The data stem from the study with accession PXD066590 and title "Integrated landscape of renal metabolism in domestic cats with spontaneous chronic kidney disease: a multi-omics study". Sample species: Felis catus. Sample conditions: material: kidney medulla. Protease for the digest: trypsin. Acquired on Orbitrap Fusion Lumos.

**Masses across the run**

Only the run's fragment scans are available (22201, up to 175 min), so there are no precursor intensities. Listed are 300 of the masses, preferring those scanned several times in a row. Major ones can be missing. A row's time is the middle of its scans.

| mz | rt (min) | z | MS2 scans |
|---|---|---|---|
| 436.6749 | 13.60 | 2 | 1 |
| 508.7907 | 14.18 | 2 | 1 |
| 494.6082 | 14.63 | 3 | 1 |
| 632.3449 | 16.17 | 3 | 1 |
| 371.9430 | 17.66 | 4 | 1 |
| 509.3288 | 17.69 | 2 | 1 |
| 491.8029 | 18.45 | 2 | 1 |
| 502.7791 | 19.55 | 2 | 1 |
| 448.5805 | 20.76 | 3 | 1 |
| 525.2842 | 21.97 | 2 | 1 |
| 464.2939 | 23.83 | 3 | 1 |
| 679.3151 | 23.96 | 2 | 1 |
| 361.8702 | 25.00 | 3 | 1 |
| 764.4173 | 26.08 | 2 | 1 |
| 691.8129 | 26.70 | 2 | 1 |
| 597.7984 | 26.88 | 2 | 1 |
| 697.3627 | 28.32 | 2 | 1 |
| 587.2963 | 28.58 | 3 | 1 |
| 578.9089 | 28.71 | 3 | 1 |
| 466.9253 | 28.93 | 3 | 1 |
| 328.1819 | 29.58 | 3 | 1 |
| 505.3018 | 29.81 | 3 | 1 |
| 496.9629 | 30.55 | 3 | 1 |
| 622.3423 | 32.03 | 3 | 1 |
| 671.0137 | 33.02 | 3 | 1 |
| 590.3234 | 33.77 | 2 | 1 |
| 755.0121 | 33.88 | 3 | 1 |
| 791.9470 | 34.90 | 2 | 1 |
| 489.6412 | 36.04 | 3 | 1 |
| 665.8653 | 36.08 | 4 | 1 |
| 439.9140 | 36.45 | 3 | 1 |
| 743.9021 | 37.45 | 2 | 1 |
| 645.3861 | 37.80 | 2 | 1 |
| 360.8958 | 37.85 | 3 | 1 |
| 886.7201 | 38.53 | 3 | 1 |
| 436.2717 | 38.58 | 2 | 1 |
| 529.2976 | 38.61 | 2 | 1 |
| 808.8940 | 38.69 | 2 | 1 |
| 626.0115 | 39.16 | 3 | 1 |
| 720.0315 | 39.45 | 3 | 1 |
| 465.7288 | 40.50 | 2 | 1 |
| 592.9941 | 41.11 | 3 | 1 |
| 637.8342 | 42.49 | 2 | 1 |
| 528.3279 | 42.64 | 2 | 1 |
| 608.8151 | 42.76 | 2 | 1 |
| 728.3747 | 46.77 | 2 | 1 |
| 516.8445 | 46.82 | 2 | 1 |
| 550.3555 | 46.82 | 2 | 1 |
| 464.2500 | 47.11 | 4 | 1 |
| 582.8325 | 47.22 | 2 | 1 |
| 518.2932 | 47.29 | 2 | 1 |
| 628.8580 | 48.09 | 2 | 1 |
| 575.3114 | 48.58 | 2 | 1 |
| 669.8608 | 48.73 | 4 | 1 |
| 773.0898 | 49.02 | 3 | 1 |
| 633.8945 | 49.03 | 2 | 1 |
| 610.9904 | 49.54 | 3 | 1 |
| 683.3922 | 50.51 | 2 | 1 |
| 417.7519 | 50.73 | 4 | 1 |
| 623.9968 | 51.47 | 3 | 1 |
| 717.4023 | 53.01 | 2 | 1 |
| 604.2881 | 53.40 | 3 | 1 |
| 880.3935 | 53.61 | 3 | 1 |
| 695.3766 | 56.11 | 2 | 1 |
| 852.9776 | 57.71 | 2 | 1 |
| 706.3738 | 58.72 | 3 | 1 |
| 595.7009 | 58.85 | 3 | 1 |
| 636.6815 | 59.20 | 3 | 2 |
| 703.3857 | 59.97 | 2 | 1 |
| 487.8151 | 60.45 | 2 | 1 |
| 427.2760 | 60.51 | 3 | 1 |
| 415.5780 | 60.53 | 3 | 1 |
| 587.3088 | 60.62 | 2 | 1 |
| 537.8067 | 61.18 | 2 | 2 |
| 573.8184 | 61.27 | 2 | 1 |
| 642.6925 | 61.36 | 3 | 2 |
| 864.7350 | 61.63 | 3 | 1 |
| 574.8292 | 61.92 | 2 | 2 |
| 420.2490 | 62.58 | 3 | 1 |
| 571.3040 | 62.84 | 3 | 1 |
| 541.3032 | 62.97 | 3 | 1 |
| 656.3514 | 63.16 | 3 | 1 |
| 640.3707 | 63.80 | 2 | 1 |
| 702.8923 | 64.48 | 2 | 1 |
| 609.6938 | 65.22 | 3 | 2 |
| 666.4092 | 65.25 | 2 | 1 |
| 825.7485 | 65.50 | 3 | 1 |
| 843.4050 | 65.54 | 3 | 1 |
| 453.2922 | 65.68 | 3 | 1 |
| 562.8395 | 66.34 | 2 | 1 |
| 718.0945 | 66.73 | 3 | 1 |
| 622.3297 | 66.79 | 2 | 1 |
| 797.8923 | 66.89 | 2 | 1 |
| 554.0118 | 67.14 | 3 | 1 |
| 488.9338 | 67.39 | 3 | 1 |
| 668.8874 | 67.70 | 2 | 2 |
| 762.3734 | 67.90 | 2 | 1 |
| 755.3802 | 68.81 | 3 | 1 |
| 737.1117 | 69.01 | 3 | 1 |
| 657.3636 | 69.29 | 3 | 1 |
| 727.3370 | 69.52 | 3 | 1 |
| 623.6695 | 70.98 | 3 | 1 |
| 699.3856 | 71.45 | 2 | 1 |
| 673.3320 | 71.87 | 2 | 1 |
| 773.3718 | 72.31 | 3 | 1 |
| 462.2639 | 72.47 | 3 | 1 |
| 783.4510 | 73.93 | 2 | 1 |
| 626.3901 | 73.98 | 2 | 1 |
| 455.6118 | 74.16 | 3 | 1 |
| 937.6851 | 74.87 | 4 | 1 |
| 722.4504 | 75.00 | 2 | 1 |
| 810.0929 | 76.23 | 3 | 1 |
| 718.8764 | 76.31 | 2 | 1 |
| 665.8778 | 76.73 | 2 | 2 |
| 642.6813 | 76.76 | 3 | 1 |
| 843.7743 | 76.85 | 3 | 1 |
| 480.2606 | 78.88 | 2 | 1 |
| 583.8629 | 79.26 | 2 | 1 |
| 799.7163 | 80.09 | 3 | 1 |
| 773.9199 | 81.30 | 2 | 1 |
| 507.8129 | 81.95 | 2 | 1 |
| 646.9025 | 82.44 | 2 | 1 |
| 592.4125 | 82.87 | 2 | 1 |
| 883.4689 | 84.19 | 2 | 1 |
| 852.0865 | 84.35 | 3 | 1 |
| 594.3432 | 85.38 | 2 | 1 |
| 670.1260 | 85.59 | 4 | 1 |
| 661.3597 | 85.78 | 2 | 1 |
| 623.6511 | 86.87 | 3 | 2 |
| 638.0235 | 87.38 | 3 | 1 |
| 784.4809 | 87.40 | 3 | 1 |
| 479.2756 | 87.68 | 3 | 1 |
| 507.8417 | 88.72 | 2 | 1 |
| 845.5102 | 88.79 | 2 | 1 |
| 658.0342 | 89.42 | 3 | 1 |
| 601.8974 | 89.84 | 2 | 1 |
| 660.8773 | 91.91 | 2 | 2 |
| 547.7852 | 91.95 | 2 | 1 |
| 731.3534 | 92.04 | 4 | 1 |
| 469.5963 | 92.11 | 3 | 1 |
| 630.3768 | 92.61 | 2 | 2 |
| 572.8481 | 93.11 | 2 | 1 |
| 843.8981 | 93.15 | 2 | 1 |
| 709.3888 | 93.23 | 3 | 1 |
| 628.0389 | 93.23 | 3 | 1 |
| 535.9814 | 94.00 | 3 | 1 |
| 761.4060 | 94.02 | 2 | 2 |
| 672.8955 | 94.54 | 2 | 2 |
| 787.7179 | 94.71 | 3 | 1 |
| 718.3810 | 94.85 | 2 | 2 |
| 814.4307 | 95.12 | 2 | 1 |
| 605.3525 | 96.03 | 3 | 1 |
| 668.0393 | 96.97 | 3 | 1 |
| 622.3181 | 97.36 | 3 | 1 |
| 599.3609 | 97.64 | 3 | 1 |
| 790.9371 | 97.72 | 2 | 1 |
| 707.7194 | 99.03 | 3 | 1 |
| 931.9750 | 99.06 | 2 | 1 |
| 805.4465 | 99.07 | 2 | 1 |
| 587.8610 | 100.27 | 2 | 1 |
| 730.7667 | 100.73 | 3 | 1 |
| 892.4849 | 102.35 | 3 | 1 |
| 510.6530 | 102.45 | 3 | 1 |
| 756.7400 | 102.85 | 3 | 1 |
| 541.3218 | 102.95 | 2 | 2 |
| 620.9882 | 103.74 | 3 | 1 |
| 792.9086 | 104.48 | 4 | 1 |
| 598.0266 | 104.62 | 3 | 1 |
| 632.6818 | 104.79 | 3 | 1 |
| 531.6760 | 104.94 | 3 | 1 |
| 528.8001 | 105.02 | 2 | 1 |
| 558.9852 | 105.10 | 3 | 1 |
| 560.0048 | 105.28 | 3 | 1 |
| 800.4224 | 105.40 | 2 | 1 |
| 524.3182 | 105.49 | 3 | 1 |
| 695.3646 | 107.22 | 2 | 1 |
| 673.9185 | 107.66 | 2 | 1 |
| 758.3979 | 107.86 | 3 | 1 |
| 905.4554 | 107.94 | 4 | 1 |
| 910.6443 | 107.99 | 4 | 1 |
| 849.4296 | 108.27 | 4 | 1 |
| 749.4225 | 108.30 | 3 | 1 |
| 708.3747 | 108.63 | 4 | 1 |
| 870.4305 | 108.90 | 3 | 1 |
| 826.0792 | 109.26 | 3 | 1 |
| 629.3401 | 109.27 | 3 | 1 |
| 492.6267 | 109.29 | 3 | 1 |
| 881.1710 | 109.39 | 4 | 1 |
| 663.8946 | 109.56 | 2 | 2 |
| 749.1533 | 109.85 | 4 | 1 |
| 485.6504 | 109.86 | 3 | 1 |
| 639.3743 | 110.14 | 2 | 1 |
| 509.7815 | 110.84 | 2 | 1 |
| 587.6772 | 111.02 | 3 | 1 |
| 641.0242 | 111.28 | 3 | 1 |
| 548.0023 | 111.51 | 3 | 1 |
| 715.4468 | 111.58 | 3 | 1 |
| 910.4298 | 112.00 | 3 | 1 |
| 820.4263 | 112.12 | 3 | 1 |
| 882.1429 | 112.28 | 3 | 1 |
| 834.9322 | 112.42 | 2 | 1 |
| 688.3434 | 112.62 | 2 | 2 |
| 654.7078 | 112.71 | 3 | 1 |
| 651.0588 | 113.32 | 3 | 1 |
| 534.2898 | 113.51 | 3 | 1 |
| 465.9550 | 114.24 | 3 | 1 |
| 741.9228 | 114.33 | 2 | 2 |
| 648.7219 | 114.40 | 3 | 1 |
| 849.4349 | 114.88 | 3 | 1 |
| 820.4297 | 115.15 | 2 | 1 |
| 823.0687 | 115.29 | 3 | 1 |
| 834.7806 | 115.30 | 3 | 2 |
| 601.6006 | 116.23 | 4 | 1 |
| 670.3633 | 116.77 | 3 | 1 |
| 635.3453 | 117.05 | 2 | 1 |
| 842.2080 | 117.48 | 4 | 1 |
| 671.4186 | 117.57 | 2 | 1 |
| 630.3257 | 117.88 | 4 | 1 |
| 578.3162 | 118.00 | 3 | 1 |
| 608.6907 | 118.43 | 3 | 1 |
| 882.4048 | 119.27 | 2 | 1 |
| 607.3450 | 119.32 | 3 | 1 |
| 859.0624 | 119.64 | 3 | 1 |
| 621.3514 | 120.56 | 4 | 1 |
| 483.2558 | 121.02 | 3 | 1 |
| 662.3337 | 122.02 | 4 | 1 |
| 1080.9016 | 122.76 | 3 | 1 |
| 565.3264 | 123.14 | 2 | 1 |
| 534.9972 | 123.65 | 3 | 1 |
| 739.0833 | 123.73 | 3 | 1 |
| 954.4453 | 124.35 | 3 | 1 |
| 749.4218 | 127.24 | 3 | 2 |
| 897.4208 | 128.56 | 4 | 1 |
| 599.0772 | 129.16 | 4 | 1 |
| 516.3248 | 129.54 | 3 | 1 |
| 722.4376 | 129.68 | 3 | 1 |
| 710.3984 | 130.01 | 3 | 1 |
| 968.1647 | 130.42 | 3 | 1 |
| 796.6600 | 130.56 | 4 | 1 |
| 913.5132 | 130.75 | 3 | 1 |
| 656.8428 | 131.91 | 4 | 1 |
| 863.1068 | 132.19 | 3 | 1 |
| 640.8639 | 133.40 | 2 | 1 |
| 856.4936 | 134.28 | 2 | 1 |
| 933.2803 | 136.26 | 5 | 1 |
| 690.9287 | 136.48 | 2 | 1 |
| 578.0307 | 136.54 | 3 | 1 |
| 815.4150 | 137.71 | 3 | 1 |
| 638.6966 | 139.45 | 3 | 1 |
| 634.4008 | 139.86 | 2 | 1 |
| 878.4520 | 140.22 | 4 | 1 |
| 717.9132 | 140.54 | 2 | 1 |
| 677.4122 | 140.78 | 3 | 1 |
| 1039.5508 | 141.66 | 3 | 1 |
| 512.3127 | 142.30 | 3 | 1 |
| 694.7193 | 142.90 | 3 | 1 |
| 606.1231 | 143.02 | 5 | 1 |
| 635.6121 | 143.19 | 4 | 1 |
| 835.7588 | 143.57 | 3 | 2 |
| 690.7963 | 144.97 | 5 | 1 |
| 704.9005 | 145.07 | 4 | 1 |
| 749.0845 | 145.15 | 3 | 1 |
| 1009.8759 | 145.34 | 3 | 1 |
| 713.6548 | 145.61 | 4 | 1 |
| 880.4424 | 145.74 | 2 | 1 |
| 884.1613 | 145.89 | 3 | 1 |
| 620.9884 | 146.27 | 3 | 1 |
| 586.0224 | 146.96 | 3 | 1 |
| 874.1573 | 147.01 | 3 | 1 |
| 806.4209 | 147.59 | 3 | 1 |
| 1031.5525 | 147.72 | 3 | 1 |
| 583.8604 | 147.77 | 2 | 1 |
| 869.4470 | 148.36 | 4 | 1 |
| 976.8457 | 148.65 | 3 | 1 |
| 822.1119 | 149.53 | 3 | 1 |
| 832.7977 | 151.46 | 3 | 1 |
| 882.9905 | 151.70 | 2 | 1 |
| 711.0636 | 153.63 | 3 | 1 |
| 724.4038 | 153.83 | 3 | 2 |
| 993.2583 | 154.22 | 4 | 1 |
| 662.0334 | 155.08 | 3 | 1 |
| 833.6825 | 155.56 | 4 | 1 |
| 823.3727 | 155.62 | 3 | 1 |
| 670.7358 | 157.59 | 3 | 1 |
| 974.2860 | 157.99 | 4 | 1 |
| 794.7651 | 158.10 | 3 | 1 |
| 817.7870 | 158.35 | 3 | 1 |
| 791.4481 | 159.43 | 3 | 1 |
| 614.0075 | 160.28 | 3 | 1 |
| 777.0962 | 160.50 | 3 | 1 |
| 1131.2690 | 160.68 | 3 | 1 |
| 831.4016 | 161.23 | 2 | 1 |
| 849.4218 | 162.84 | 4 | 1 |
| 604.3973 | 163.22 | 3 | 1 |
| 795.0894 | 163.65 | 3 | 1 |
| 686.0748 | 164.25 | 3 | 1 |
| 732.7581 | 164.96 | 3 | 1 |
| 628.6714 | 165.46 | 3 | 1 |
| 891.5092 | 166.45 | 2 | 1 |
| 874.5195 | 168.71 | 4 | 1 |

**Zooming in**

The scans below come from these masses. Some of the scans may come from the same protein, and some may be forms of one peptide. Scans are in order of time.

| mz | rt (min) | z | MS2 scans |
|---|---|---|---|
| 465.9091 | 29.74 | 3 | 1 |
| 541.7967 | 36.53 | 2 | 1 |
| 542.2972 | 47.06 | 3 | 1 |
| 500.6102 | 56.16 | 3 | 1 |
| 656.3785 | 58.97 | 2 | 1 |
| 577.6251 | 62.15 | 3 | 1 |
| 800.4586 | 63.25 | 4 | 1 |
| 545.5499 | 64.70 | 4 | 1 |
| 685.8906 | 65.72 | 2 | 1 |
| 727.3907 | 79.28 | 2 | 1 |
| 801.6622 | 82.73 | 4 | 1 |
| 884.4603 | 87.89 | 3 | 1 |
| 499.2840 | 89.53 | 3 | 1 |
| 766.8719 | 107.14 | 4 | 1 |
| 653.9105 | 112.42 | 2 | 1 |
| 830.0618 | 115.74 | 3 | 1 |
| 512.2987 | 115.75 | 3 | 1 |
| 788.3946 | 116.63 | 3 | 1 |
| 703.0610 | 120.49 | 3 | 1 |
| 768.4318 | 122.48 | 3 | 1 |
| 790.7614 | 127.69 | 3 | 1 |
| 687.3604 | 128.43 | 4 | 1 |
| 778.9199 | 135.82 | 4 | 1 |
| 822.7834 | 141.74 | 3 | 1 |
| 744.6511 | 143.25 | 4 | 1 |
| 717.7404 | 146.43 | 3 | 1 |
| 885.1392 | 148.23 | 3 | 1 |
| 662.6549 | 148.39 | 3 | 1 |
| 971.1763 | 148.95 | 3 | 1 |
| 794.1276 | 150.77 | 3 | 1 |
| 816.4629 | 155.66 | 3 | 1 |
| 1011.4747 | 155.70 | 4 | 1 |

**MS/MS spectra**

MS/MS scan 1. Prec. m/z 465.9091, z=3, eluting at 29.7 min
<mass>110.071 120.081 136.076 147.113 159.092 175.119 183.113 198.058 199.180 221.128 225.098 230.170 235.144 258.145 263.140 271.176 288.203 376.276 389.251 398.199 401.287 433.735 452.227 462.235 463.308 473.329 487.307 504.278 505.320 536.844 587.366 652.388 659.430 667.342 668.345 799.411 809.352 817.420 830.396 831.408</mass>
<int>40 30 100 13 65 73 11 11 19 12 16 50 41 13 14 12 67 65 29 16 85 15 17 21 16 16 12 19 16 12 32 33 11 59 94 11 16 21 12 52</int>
Best hit: VSHQAGDNWLIR (strong)
Fragment ions:
mz,ion
175.119,y1
288.203,y2
401.287,y3
587.366,y4
452.227,b4
809.352,b8
271.176,y2-NH3
799.411,y6-NH3
110.071,imm. H
159.092,imm. W

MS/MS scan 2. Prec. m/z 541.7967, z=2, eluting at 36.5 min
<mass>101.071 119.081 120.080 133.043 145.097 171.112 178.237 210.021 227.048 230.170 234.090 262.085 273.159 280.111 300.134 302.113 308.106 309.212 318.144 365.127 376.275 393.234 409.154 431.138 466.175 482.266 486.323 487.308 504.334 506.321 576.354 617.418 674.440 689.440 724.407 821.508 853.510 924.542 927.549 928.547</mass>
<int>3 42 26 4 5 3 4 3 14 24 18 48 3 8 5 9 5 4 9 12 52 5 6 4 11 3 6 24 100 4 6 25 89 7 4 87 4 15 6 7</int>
Best hit: TC(+57.02)FGIQK(+229.16) (very strong)
Fragment ions:
mz,ion
376.275,y1
504.334,y2
617.418,y3
674.440,y4
821.508,y5
262.085,b2
409.154,b3
466.175,b4
486.323,y2-H2O
487.308,y2-NH3
234.090,a2
171.112,int. GI
280.111,int. C(+57.02)F-CO
308.106,int. C(+57.02)F
365.127,int. C(+57.02)FG
101.071,imm. Q
120.080,imm. F
133.043,imm. C(cam)
230.170,intact tag

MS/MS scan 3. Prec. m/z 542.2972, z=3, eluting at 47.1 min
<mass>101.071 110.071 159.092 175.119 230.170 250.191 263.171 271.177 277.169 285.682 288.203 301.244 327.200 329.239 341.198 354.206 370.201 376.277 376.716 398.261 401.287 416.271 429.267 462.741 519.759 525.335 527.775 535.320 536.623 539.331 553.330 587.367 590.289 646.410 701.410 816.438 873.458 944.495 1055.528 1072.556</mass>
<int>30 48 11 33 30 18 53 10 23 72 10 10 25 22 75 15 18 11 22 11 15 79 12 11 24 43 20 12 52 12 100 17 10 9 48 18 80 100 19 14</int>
Relative to scan 1, the neutral mass is about 229.16 Da heavier. Recurring here: scan 1's y1, y2, y3 and y4.
Best hit: (+229.16)-VSHQAGDNWLIR (very strong)
Fragment ions:
mz,ion
175.119,y1
288.203,y2
401.287,y3
587.367,y4
701.410,y5
816.438,y6
873.458,y7
944.495,y8
1072.556,y9
329.239,b1
416.271,b2
553.330,b3
277.169,b3++
341.198,b4++
376.716,b5++
462.741,b7++
519.759,b8++
271.177,y2-NH3
1055.528,y9-NH3
527.775,y9-H2O++
398.261,b2-H2O
535.320,b3-H2O
301.244,a1
525.335,a3
536.623,p-NH3+++
101.071,imm. Q
110.071,imm. H
159.092,imm. W
230.170,intact tag

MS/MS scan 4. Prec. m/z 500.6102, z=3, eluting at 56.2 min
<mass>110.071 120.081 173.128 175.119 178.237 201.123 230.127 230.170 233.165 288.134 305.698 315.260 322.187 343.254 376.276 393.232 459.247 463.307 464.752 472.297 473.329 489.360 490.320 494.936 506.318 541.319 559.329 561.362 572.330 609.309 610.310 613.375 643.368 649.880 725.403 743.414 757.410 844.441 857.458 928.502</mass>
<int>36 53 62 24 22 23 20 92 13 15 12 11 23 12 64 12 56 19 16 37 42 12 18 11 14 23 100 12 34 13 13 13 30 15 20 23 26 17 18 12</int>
Best hit: (+229.16)-IESPSNALHFR (very strong)
Fragment ions:
mz,ion
175.119,y1
322.187,y2
459.247,y3
230.127,y3++
572.330,y4
643.368,y5
757.410,y6
844.441,y7
343.254,b1
472.297,b2
559.329,b3
743.414,b5
857.458,b6
928.502,b7
541.319,b3-H2O
725.403,b5-H2O
315.260,a1
494.936,p-NH3+++
110.071,imm. H
120.081,imm. F
230.170,intact tag

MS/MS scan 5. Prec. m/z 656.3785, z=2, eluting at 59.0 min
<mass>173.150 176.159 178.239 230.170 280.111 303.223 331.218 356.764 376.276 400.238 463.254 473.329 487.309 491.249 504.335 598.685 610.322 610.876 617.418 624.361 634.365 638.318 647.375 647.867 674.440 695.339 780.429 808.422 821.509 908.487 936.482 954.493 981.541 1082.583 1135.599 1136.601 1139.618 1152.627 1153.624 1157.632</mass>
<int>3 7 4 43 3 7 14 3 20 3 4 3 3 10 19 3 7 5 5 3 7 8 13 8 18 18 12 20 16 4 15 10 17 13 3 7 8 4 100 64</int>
Against scan 2, the neutral mass is about 229.16 Da heavier. The peaks in common include that scan's y1, y2, y3, y4 and y5. Moved by the same mass: that scan's b2 to 491.249, b3 to 638.318, b4 to 695.339.
Best hit: (+229.16)-TC(+57.02)FGIQK(+229.16) (very strong)
Fragment ions:
mz,ion
376.276,y1
504.335,y2
617.418,y3
674.440,y4
821.509,y5
981.541,y6
331.218,b1
491.249,b2
638.318,b3
695.339,b4
808.422,b5
936.482,b6
487.309,y2-NH3
303.223,a1
463.254,a2
610.322,a3
780.429,a5
908.487,a6
647.375,p-H2O++
647.867,p-NH3++
230.170,intact tag

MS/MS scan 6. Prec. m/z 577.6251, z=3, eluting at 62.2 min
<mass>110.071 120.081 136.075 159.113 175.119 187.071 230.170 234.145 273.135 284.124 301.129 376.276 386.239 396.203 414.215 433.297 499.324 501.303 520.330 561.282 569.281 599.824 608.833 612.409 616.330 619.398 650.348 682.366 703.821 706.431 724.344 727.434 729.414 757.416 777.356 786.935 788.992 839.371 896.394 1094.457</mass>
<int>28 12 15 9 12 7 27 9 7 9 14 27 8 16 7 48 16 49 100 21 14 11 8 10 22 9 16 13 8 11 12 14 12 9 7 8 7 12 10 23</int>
Best hit: HYLFYDGESVSGK(+229.16) (very strong)
Fragment ions:
mz,ion
376.276,y1
433.297,y2
520.330,y3
619.398,y4
706.431,y5
301.129,b2
414.215,b3
561.282,b4
724.344,b5
839.371,b6
896.394,b7
396.203,b3-H2O
1094.457,b9-H2O
273.135,a2
187.071,int. GE
110.071,imm. H
120.081,imm. F
136.075,imm. Y
230.170,intact tag

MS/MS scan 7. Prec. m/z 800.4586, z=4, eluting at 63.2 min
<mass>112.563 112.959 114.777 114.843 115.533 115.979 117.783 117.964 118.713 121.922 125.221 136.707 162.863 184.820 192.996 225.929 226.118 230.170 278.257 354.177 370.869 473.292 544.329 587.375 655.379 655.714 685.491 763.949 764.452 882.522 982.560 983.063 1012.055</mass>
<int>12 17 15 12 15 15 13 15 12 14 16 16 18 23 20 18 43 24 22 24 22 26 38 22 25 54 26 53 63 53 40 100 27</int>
Best hit: DK(+229.16)APLQPQQPPATAPGIADEK(+229.16)PGGK(+229.16) (strong)
Fragment ions:
mz,ion
587.375,y4
763.949,y11++
982.560,y16++
655.379,y16+++
473.292,b2
544.329,b3
882.522,b6
226.118,int. APG
354.177,int. QPQ
230.170,intact tag
655.714,y16+++ isotope
764.452,y11++ isotope

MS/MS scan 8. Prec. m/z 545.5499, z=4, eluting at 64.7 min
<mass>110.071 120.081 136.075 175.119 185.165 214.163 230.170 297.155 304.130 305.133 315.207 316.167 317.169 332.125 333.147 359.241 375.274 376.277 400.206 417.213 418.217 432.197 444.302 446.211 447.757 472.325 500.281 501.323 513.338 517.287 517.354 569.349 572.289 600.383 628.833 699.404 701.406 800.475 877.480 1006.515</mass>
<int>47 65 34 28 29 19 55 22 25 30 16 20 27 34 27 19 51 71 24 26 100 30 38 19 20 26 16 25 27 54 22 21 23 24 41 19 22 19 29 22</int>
Best hit: DHVYLQLHHLPPEQLAIR (strong)
Fragment ions:
mz,ion
175.119,y1
359.241,y3
472.325,y4
600.383,y5
1006.515,b8
572.289,b9++
628.833,b10++
110.071,imm. H
136.075,imm. Y

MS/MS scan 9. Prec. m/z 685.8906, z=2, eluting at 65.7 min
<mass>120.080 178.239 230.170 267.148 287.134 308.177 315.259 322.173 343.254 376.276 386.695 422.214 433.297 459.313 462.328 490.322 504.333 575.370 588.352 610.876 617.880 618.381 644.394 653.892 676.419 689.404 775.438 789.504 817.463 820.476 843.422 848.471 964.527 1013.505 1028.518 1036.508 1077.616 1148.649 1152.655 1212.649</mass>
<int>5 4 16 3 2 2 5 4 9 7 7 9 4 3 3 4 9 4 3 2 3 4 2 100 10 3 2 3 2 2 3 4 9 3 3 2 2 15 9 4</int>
Best hit: (+229.16)-IFQTEM(+15.99)K(+229.16) (very strong)
Fragment ions:
mz,ion
376.276,y1
1028.518,y6
343.254,b1
490.322,b2
618.381,b3
848.471,b5
459.313,y2-CH4SO
588.352,y3-CH4SO
689.404,y4-CH4SO
817.463,y5-CH4SO
964.527,y6-CH4SO
315.259,a1
462.328,a2
820.476,a5
653.892,p-CH4SO++
120.080,imm. F
230.170,intact tag

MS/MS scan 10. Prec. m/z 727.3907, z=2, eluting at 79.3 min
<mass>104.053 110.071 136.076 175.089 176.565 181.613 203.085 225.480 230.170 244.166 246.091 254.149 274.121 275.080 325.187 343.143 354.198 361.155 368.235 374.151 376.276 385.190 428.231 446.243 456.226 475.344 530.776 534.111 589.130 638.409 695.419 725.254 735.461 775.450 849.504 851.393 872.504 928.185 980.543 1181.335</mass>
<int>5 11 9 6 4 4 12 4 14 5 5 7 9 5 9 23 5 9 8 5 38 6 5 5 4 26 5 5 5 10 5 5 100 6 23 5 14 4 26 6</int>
Best hit: MAASIMNPYVK(+229.16) (very strong)
Fragment ions:
mz,ion
376.276,y1
475.344,y2
638.409,y3
735.461,y4
849.504,y5
980.543,y6
203.085,b2
274.121,b3
361.155,b4
343.143,b4-H2O
456.226,b5-H2O
175.089,a2
246.091,int. MN
104.053,imm. M
136.076,imm. Y
230.170,intact tag

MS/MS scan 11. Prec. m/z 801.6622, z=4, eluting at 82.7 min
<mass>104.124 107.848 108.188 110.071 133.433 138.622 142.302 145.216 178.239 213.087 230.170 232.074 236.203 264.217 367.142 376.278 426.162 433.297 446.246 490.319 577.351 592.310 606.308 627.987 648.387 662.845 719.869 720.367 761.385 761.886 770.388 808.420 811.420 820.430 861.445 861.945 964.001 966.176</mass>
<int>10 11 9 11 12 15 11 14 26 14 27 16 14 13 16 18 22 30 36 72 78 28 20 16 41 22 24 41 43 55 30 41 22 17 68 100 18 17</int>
Best hit: unidentified

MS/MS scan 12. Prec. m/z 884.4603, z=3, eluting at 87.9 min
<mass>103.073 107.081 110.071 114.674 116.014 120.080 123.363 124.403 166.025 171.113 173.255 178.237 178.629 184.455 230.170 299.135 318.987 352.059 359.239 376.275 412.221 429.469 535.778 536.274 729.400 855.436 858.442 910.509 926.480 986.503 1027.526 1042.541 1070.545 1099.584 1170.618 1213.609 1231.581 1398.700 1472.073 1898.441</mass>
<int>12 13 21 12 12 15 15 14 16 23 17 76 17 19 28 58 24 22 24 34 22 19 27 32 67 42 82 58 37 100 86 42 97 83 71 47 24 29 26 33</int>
Best hit: AVLRIDNQC(+57.02)PSNLAIQENANALAR (strong)
Fragment ions:
mz,ion
359.239,y3
729.400,y7
858.442,y8
986.503,y9
1099.584,y10
1170.618,y11
171.113,b2
910.509,b8
1070.545,b9
535.778,b9++
1042.541,a9
299.135,int. PSN
412.221,int. PSNL
536.274,b9++ isotope

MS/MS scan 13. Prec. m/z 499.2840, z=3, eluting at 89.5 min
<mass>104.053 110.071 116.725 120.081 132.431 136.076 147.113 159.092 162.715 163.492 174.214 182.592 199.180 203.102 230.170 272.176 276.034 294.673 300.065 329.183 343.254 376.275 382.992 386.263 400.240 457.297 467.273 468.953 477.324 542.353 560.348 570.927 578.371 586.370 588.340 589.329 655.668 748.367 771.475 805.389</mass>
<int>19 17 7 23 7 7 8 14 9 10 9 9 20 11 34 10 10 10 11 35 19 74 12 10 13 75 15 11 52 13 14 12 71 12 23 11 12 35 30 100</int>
Best hit: (+229.16)-INMC(+57.02)GLTTK(+229.16) (very strong)
Fragment ions:
mz,ion
376.275,y1
477.324,y2
578.371,y3
343.254,b1
457.297,b2
588.340,b3
748.367,b4
805.389,b5
560.348,a3
203.102,int. TT
104.053,imm. M
230.170,intact tag

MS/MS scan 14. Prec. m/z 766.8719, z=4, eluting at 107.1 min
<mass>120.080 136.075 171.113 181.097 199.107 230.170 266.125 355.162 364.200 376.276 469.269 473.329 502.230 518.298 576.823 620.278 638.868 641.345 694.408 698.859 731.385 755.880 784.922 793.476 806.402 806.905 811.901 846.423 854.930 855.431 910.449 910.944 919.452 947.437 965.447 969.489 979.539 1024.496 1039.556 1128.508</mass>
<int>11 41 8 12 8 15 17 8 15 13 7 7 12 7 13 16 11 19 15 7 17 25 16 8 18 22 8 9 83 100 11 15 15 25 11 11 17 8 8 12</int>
Best hit: no peptide assigned

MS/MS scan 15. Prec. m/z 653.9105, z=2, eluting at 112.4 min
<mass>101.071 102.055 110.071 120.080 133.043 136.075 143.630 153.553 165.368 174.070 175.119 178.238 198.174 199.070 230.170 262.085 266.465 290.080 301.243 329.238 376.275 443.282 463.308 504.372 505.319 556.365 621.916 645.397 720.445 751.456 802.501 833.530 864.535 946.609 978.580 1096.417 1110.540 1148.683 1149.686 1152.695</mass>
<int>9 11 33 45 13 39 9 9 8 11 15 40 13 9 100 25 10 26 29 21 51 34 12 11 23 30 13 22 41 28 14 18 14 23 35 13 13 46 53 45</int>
Best hit: (+229.16)-VNLVFEK(+229.16) (very strong)
Fragment ions:
mz,ion
376.275,y1
505.319,y2
751.456,y4
864.535,y5
978.580,y6
329.238,b1
443.282,b2
556.365,b3
802.501,b5
301.243,a1
645.397,p-NH3++
102.055,imm. E
120.080,imm. F
230.170,intact tag

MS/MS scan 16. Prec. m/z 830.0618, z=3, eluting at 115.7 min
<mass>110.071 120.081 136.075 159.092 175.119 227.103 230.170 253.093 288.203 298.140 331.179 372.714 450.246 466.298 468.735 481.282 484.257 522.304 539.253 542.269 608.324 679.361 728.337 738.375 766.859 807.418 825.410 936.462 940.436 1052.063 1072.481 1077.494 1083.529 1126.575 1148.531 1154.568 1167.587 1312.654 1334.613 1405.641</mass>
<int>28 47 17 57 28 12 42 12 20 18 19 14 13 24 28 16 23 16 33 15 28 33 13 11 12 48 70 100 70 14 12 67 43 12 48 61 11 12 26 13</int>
Best hit: (+229.16)-SFGSAQEFAWAHDSSEYAIR (very strong)
Fragment ions:
mz,ion
175.119,y1
288.203,y2
522.304,y4
738.375,y6
825.410,y7
940.436,y8
1077.494,y9
539.253,y9++
1148.531,y10
1334.613,y11
1405.641,y12
608.324,b4
679.361,b5
807.418,b6
936.462,b7
1083.529,b8
1154.568,b9
1126.575,a9
253.093,int. HD
110.071,imm. H
120.081,imm. F
136.075,imm. Y
159.092,imm. W
230.170,intact tag

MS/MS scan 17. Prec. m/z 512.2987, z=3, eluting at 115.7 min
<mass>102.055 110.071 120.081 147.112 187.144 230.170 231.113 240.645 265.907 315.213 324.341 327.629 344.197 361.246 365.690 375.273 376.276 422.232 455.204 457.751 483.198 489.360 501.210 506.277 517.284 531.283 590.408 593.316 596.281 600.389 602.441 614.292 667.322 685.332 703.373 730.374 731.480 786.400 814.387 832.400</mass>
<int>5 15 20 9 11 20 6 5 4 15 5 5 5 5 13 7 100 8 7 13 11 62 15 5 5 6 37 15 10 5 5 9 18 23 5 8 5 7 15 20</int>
Best hit: EFSHIAFLTIK(+229.16) (very strong)
Fragment ions:
mz,ion
376.276,y1
489.360,y2
590.408,y3
501.210,b4
614.292,b5
685.332,b6
832.400,b7
483.198,b4-H2O
596.281,b5-H2O
667.322,b6-H2O
814.387,b7-H2O
102.055,a1
110.071,imm. H
120.081,imm. F
230.170,intact tag

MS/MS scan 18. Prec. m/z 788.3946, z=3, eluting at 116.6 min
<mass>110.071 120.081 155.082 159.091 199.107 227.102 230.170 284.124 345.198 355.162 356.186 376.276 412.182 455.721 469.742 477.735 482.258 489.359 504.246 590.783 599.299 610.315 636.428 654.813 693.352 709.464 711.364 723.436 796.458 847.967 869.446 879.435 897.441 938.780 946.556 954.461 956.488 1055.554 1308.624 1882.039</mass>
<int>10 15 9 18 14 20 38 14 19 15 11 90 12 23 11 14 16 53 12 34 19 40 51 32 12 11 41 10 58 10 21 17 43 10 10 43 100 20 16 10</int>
Best hit: (+229.16)-DHQTWGPEQVC(+57.02)C(+57.02)FLK(+229.16) (very strong)
Fragment ions:
mz,ion
376.276,y1
489.359,y2
636.428,y3
796.458,y4
956.488,y5
1055.554,y6
345.198,b1
482.258,b2
610.315,b3
711.364,b4
356.186,b4++
897.441,b5
954.461,b6
477.735,b6++
590.783,b8++
1308.624,b9
654.813,b9++
693.352,b4-H2O
879.435,b5-H2O
869.446,a5
155.082,int. GP
199.107,int. PE-CO
227.102,int. PE
284.124,int. GPE
355.162,int. PEQ
412.182,int. GPEQ
110.071,imm. H
120.081,imm. F
159.091,imm. W
230.170,intact tag

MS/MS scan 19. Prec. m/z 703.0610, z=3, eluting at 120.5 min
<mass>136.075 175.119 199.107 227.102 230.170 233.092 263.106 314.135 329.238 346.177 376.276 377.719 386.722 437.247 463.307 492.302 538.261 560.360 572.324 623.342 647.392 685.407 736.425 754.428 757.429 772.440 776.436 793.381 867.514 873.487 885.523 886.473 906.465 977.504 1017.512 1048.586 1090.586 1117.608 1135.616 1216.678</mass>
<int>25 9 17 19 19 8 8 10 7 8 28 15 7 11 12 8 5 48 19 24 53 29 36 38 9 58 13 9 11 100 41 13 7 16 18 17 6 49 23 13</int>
Best hit: (+229.16)-VNELSLYSVPESPSK(+229.16) (very strong)
Fragment ions:
mz,ion
376.276,y1
463.307,y2
560.360,y3
647.392,y4
776.436,y5
873.487,y6
437.247,y6++
329.238,b1
572.324,b3
685.407,b4
772.440,b5
885.523,b6
1048.586,b7
1135.616,b8
754.428,b5-H2O
867.514,b6-H2O
1117.608,b8-H2O
1216.678,b9-H2O
199.107,int. PE-CO
227.102,int. PE
314.135,int. PES
136.075,imm. Y
230.170,intact tag

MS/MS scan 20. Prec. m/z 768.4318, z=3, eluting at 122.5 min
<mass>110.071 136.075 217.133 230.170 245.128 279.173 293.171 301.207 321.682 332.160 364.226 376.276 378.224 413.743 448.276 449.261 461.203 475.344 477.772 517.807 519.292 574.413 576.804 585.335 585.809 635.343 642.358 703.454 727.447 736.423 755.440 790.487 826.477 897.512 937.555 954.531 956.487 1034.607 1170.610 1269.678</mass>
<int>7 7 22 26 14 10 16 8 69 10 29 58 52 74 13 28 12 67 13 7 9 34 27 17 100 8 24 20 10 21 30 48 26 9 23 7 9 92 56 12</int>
Best hit: (+229.16)-AFHGLAAGTDVPFSEVVK(+229.16) (very strong)
Fragment ions:
mz,ion
376.276,y1
475.344,y2
574.413,y3
703.454,y4
790.487,y5
937.555,y6
1034.607,y7
517.807,y7++
301.207,b1
448.276,b2
585.335,b3
293.171,b3++
642.358,b4
321.682,b4++
755.440,b5
378.224,b5++
826.477,b6
413.743,b6++
897.512,b7
449.261,b7++
954.531,b8
477.772,b8++
1170.610,b10
585.809,b10++
1269.678,b11
635.343,b11++
519.292,b9-H2O++
576.804,b10-H2O++
727.447,a5
217.133,int. PF-CO
245.128,int. PF
332.160,int. PFS
461.203,int. PFSE
110.071,imm. H
230.170,intact tag

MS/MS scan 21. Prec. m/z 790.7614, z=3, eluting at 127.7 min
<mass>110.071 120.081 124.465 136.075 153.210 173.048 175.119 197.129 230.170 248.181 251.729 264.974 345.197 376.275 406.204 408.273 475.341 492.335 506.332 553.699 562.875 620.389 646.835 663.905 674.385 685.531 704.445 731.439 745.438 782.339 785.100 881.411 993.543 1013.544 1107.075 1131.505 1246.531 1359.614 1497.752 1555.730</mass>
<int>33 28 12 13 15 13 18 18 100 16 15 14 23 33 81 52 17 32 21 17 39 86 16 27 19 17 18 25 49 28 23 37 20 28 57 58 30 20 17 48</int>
Best hit: (+229.16)-DLK(+229.16)PVLDSYVFNDGSSR (very strong)
Fragment ions:
mz,ion
175.119,y1
406.204,y4
782.339,y7
881.411,y8
1131.505,y10
1246.531,y11
1359.614,y12
1555.730,y14
1013.544,y16++
345.197,b1
408.273,b3++
506.332,b5++
562.875,b6++
620.389,b7++
663.905,b8++
745.438,b9++
197.129,int. PV
120.081,imm. F
136.075,imm. Y
230.170,intact tag

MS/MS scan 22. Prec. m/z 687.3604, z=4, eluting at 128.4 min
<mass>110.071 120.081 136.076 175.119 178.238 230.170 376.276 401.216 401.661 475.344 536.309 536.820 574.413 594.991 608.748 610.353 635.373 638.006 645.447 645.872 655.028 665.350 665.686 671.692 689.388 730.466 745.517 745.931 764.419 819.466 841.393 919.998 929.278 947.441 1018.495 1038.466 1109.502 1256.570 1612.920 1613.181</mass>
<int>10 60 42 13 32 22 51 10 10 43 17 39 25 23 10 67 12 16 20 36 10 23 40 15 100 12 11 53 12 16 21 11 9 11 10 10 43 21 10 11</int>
Best hit: VANILHDDC(+57.02)AFLSAFGAVSK(+229.16)PER (strong)
Fragment ions:
mz,ion
175.119,y1
401.216,y3
536.820,y8++
610.353,y9++
645.872,y10++
689.388,y11++
745.931,y12++
819.466,y13++
1038.466,b9
1109.502,b10
1256.570,b11
110.071,imm. H
120.081,imm. F
230.170,intact tag

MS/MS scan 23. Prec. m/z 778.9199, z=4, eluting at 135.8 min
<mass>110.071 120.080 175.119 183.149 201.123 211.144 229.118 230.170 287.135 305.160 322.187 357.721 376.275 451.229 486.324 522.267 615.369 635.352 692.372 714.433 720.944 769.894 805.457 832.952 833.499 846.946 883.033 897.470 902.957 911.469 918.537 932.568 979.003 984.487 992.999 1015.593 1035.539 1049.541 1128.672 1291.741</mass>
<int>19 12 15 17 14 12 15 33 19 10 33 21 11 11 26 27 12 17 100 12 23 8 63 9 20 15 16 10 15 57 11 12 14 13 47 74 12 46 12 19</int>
Best hit: VEQK(+229.16)IANDNSLNHEYLPILGLAEFR (very strong)
Fragment ions:
mz,ion
175.119,y1
322.187,y2
451.229,y3
522.267,y4
635.352,y5
692.372,y6
805.457,y7
918.537,y8
1015.593,y9
1128.672,y10
1291.741,y11
229.118,b2
714.433,b4
357.721,b4++
846.946,b13++
911.469,b14++
992.999,b15++
1049.541,b16++
305.160,y2-NH3
902.957,b14-NH3++
984.487,b15-NH3++
201.123,a2
183.149,int. LP-CO
211.144,int. LP
486.324,int. QK(+229.16)
615.369,int. EQK(+229.16)
110.071,imm. H
120.080,imm. F
230.170,intact tag

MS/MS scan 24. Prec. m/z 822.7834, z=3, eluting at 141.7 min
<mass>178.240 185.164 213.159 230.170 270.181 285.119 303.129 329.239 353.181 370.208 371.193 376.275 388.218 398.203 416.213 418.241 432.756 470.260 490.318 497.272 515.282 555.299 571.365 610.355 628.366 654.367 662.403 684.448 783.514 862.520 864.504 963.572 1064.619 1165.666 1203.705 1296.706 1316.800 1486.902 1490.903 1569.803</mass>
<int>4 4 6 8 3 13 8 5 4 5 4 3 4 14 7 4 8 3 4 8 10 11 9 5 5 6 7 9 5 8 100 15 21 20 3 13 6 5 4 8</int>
Best hit: SGGTLVLVGLGSEMTTVPLVHAATR (very strong)
Fragment ions:
mz,ion
418.241,y4
555.299,y5
654.367,y6
864.504,y8
432.756,y8++
963.572,y9
1064.619,y10
1165.666,y11
1296.706,y12
1569.803,y15
303.129,b4
416.213,b5
515.282,b6
628.366,b7
285.119,b4-H2O
398.203,b5-H2O
497.272,b6-H2O
610.355,b7-H2O
388.218,a5
185.164,int. LV-CO
213.159,int. LV
270.181,int. LVG

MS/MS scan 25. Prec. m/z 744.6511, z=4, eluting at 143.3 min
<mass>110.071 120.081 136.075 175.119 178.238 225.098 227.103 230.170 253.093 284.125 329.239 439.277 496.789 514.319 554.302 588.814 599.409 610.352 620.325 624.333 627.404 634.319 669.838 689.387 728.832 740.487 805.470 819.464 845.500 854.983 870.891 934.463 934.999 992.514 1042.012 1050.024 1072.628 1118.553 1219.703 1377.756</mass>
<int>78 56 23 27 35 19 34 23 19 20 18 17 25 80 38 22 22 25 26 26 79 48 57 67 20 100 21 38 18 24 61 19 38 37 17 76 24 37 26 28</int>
Relative to scan 22, this peptide measures about 229.16 Da heavier. Shared peaks include scan 22's y1, y9++, y11++ and y13++.
Best hit: (+229.16)-VANILHDDC(+57.02)AFLSAFGAVSK(+229.16)PER (very strong)
Fragment ions:
mz,ion
175.119,y1
845.500,y5
1072.628,y8
1219.703,y9
610.352,y9++
1377.756,y11
689.387,y11++
819.464,y13++
854.983,y14++
934.999,y15++
992.514,y16++
1050.024,y17++
1118.553,y18++
329.239,b1
514.319,b3
627.404,b4
740.487,b5
439.277,b6++
496.789,b7++
554.302,b8++
634.319,b9++
669.838,b10++
599.409,a4
225.098,int. HD-CO
227.103,int. PE
253.093,int. HD
110.071,imm. H
120.081,imm. F
230.170,intact tag

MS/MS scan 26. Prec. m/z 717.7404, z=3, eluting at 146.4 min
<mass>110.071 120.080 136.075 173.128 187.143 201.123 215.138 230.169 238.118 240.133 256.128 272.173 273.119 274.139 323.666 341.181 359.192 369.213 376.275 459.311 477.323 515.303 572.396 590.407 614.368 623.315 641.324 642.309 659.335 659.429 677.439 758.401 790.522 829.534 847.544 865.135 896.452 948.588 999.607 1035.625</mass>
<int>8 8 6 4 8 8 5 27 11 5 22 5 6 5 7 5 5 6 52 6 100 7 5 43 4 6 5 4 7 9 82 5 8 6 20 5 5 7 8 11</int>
Best hit: ATTLSNAVSSLASTGLSLTK(+229.16) (very strong)
Fragment ions:
mz,ion
376.275,y1
477.323,y2
590.407,y3
677.439,y4
790.522,y5
847.544,y6
948.588,y7
1035.625,y8
274.139,b3
659.335,b7
758.401,b8
459.311,y2-H2O
572.396,y3-H2O
659.429,y4-H2O
829.534,y6-H2O
256.128,b3-H2O
369.213,b4-H2O
641.324,b7-H2O
642.309,b7-NH3
173.128,int. LS-CO
187.143,int. TL-CO
201.123,int. LS
215.138,int. TL
273.119,int. SNA
359.192,int. SSLA
230.169,intact tag

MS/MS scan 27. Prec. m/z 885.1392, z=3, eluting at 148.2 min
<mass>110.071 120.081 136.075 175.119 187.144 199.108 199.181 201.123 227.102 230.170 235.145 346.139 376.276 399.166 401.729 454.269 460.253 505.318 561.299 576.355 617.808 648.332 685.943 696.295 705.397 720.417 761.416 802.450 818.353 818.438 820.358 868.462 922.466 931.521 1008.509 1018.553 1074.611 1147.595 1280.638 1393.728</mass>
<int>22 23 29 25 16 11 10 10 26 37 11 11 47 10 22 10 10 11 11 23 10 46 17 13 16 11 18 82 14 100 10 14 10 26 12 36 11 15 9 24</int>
Best hit: ITGSILLHLNESDLESLGISTLGDR (strong)
Fragment ions:
mz,ion
175.119,y1
460.253,y4
561.299,y5
648.332,y6
761.416,y7
818.438,y8
931.521,y9
1018.553,y10
1147.595,y11
1393.728,b13
454.269,b5-H2O
187.144,a2
201.123,int. SI
110.071,imm. H

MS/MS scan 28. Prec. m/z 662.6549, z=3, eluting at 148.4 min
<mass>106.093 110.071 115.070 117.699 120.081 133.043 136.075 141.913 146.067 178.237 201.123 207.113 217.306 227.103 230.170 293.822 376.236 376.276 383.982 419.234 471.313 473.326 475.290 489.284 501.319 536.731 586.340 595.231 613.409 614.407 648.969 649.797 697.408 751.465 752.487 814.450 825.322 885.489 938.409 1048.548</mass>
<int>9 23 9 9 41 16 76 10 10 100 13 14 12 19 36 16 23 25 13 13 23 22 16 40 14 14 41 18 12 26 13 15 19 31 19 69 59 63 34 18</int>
Best hit: (+229.16)-LNEIDAYLTEC(+57.02)MER (strong)
Fragment ions:
mz,ion
595.231,y4
825.322,y6
938.409,y7
586.340,b3
814.450,b5
885.489,b6
1048.548,b7
133.043,imm. C(cam)
136.075,imm. Y
230.170,intact tag

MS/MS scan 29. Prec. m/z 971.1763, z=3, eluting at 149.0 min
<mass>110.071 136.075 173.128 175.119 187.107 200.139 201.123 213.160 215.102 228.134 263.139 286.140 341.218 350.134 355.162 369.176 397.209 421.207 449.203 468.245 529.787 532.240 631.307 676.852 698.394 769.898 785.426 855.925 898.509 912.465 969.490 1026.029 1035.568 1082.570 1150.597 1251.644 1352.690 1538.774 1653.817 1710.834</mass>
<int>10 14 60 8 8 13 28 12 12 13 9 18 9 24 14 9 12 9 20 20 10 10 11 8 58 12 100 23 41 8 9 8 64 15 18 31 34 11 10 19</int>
Best hit: unknown

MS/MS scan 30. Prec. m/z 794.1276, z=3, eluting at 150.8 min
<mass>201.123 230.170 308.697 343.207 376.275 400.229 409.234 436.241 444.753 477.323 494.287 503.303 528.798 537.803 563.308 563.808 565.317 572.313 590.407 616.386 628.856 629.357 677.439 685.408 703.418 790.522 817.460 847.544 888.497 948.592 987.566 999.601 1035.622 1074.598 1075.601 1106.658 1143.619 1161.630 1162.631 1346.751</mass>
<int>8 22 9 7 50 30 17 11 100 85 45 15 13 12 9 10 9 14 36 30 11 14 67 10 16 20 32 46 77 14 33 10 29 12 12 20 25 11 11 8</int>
Compared with scan 26, the neutral mass is about 229.16 Da heavier. Recurring here: that scan's y1, y2, y3, y4, y5, y6, y7 and y8. Shifted by that mass: that scan's b3 to 503.303, b7 to 888.497, b8 to 987.566.
Best hit: (+229.16)-ATTLSNAVSSLASTGLSLTK(+229.16) (very strong)
Fragment ions:
mz,ion
376.275,y1
477.323,y2
590.407,y3
677.439,y4
790.522,y5
847.544,y6
948.592,y7
1035.622,y8
1106.658,y9
503.303,b3
616.386,b4
703.418,b5
817.460,b6
888.497,b7
987.566,b8
1074.598,b9
1161.630,b10
685.408,b5-H2O
1143.619,b10-H2O
201.123,int. LS
230.170,intact tag
1075.601,b9 isotope
1162.631,b10 isotope

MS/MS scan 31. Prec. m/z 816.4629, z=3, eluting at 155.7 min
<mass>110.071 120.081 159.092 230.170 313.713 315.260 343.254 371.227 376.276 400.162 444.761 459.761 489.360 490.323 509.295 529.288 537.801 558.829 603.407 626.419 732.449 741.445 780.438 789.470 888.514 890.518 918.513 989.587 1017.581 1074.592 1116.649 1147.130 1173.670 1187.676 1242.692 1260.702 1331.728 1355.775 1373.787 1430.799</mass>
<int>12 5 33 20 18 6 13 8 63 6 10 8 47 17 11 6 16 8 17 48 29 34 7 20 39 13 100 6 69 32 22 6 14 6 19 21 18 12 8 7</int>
Best hit: (+229.16)-LFLEGEVVGSLWFDHIK(+229.16) (very strong)
Fragment ions:
mz,ion
376.276,y1
489.360,y2
626.419,y3
313.713,y3++
741.445,y4
371.227,y4++
888.514,y5
444.761,y5++
1074.592,y6
537.801,y6++
1187.676,y7
1331.728,y9
1430.799,y10
343.254,b1
490.323,b2
603.407,b3
732.449,b4
789.470,b5
918.513,b6
1017.581,b7
1116.649,b8
1173.670,b9
1260.702,b10
1373.787,b11
529.288,y6-NH3++
1242.692,b10-H2O
1355.775,b11-H2O
315.260,a1
890.518,a6
989.587,a7
400.162,int. FDH
110.071,imm. H
120.081,imm. F
159.092,imm. W
230.170,intact tag

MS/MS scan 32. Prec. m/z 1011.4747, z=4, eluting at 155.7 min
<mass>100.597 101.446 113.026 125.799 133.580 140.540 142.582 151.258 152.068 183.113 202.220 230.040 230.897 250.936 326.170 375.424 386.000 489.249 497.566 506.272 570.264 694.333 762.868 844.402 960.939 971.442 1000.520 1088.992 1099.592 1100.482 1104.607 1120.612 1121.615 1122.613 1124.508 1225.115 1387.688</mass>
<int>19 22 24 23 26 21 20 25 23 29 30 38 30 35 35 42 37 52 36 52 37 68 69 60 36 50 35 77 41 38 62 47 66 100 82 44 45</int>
Best hit: (+229.16)-GSDWLGDQDAIHYMTEQAPASVVELENYGMPFSR (strong)
Fragment ions:
mz,ion
506.272,y4
694.333,y6
971.442,y8
1100.482,y9
489.249,b3
762.868,b12++
844.402,b13++
1088.992,b17++
1124.508,b18++

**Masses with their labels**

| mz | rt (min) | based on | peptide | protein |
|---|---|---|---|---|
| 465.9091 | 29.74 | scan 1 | VSHQAGDNWLIR | MVP |
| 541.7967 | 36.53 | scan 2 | TC(+57.02)FGIQK(+229.16) | Sulfotransferase (A0ABI7XJ22) |
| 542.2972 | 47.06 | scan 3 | (+229.16)-VSHQAGDNWLIR | MVP |
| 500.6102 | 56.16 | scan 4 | (+229.16)-IESPSNALHFR | ENTPD1 |
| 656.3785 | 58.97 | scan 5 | (+229.16)-TC(+57.02)FGIQK(+229.16) | Sulfotransferase (A0ABI7XJ22) |
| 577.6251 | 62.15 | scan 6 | HYLFYDGESVSGK(+229.16) | VPS26A |
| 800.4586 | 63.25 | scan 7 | DK(+229.16)APLQPQQPPATAPGIADEK(+229.16)PGGK(+229.16) | PSMD2 |
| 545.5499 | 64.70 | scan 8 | DHVYLQLHHLPPEQLAIR | SDHA |
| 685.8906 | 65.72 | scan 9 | (+229.16)-IFQTEM(+15.99)K(+229.16) | Sulfotransferase (A0ABI7XJ22) |
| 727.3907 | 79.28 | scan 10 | MAASIMNPYVK(+229.16) | ATP5PO |
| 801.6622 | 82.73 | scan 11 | unknown | - |
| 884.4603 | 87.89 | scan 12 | AVLRIDNQC(+57.02)PSNLAIQENANALAR | ALDOB |
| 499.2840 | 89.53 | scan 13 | (+229.16)-INMC(+57.02)GLTTK(+229.16) | GOT1 |
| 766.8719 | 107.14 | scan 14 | unknown | - |
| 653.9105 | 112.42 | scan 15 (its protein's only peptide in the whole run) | (+229.16)-VNLVFEK(+229.16) | CGNL1 (rests on one peptide) |
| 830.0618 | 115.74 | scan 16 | (+229.16)-SFGSAQEFAWAHDSSEYAIR | COPB2 |
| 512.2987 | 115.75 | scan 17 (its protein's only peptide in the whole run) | EFSHIAFLTIK(+229.16) | CTSA (rests on one peptide) |
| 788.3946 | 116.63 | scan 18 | (+229.16)-DHQTWGPEQVC(+57.02)C(+57.02)FLK(+229.16) | SAMHD1 |
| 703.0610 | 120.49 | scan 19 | (+229.16)-VNELSLYSVPESPSK(+229.16) | APOO |
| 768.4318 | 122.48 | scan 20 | (+229.16)-AFHGLAAGTDVPFSEVVK(+229.16) | XYLB |
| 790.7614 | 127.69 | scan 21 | (+229.16)-DLK(+229.16)PVLDSYVFNDGSSR | TSG101 |
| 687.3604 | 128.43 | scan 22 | VANILHDDC(+57.02)AFLSAFGAVSK(+229.16)PER | ERP44 |
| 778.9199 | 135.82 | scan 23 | VEQK(+229.16)IANDNSLNHEYLPILGLAEFR | GOT1 |
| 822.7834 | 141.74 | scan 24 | SGGTLVLVGLGSEMTTVPLVHAATR | SORD |
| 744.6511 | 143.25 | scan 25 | (+229.16)-VANILHDDC(+57.02)AFLSAFGAVSK(+229.16)PER | ERP44 |
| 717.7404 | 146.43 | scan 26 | ATTLSNAVSSLASTGLSLTK(+229.16) | PICALM |
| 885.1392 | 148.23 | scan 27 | ITGSILLHLNESDLESLGISTLGDR | SAMHD1 |
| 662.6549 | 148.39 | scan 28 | (+229.16)-LNEIDAYLTEC(+57.02)MER | ENTPD1 |
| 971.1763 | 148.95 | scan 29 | unknown | - |
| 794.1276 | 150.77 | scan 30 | (+229.16)-ATTLSNAVSSLASTGLSLTK(+229.16) | PICALM |
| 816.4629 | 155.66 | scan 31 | (+229.16)-LFLEGEVVGSLWFDHIK(+229.16) | Sulfotransferase (A0ABI7XJ22) |
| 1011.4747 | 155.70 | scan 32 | (+229.16)-GSDWLGDQDAIHYMTEQAPASVVELENYGMPFSR | SDHA |

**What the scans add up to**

- Scans 2, 5, 9 and 31: 3 peptides of Sulfotransferase (LOC101091113, A0ABI7XJ22). These scans cover residues 170-186, 255-261 and 289-295 of its 308 residues.
- Scans 4 and 28: 2 peptides of Ectonucleoside triphosphate diphosphohydrolase 1 (ENTPD1, A0ABI7WXF9). These scans cover residues 152-165 and 284-294 of its 564 residues.
- Scans 8 and 32: 2 peptides of Succinate dehydrogenase [ubiquinone] flavoprotein subunit, mitochondrial (SDHA, A0ABI7VTC6). These scans cover residues 141-174 and 374-391 of its 676 residues.
- Scans 13 and 23: 2 peptides of Aspartate aminotransferase (GOT1, A0ABI7YEG4). These scans cover residues 57-81 and 388-396 of its 413 residues.
- Scans 18 and 27: 2 peptides of Deoxynucleoside triphosphate triphosphohydrolase SAMHD1 (SAMHD1, M3WHZ0). These scans cover residues 41-55 and 73-97 of its 627 residues.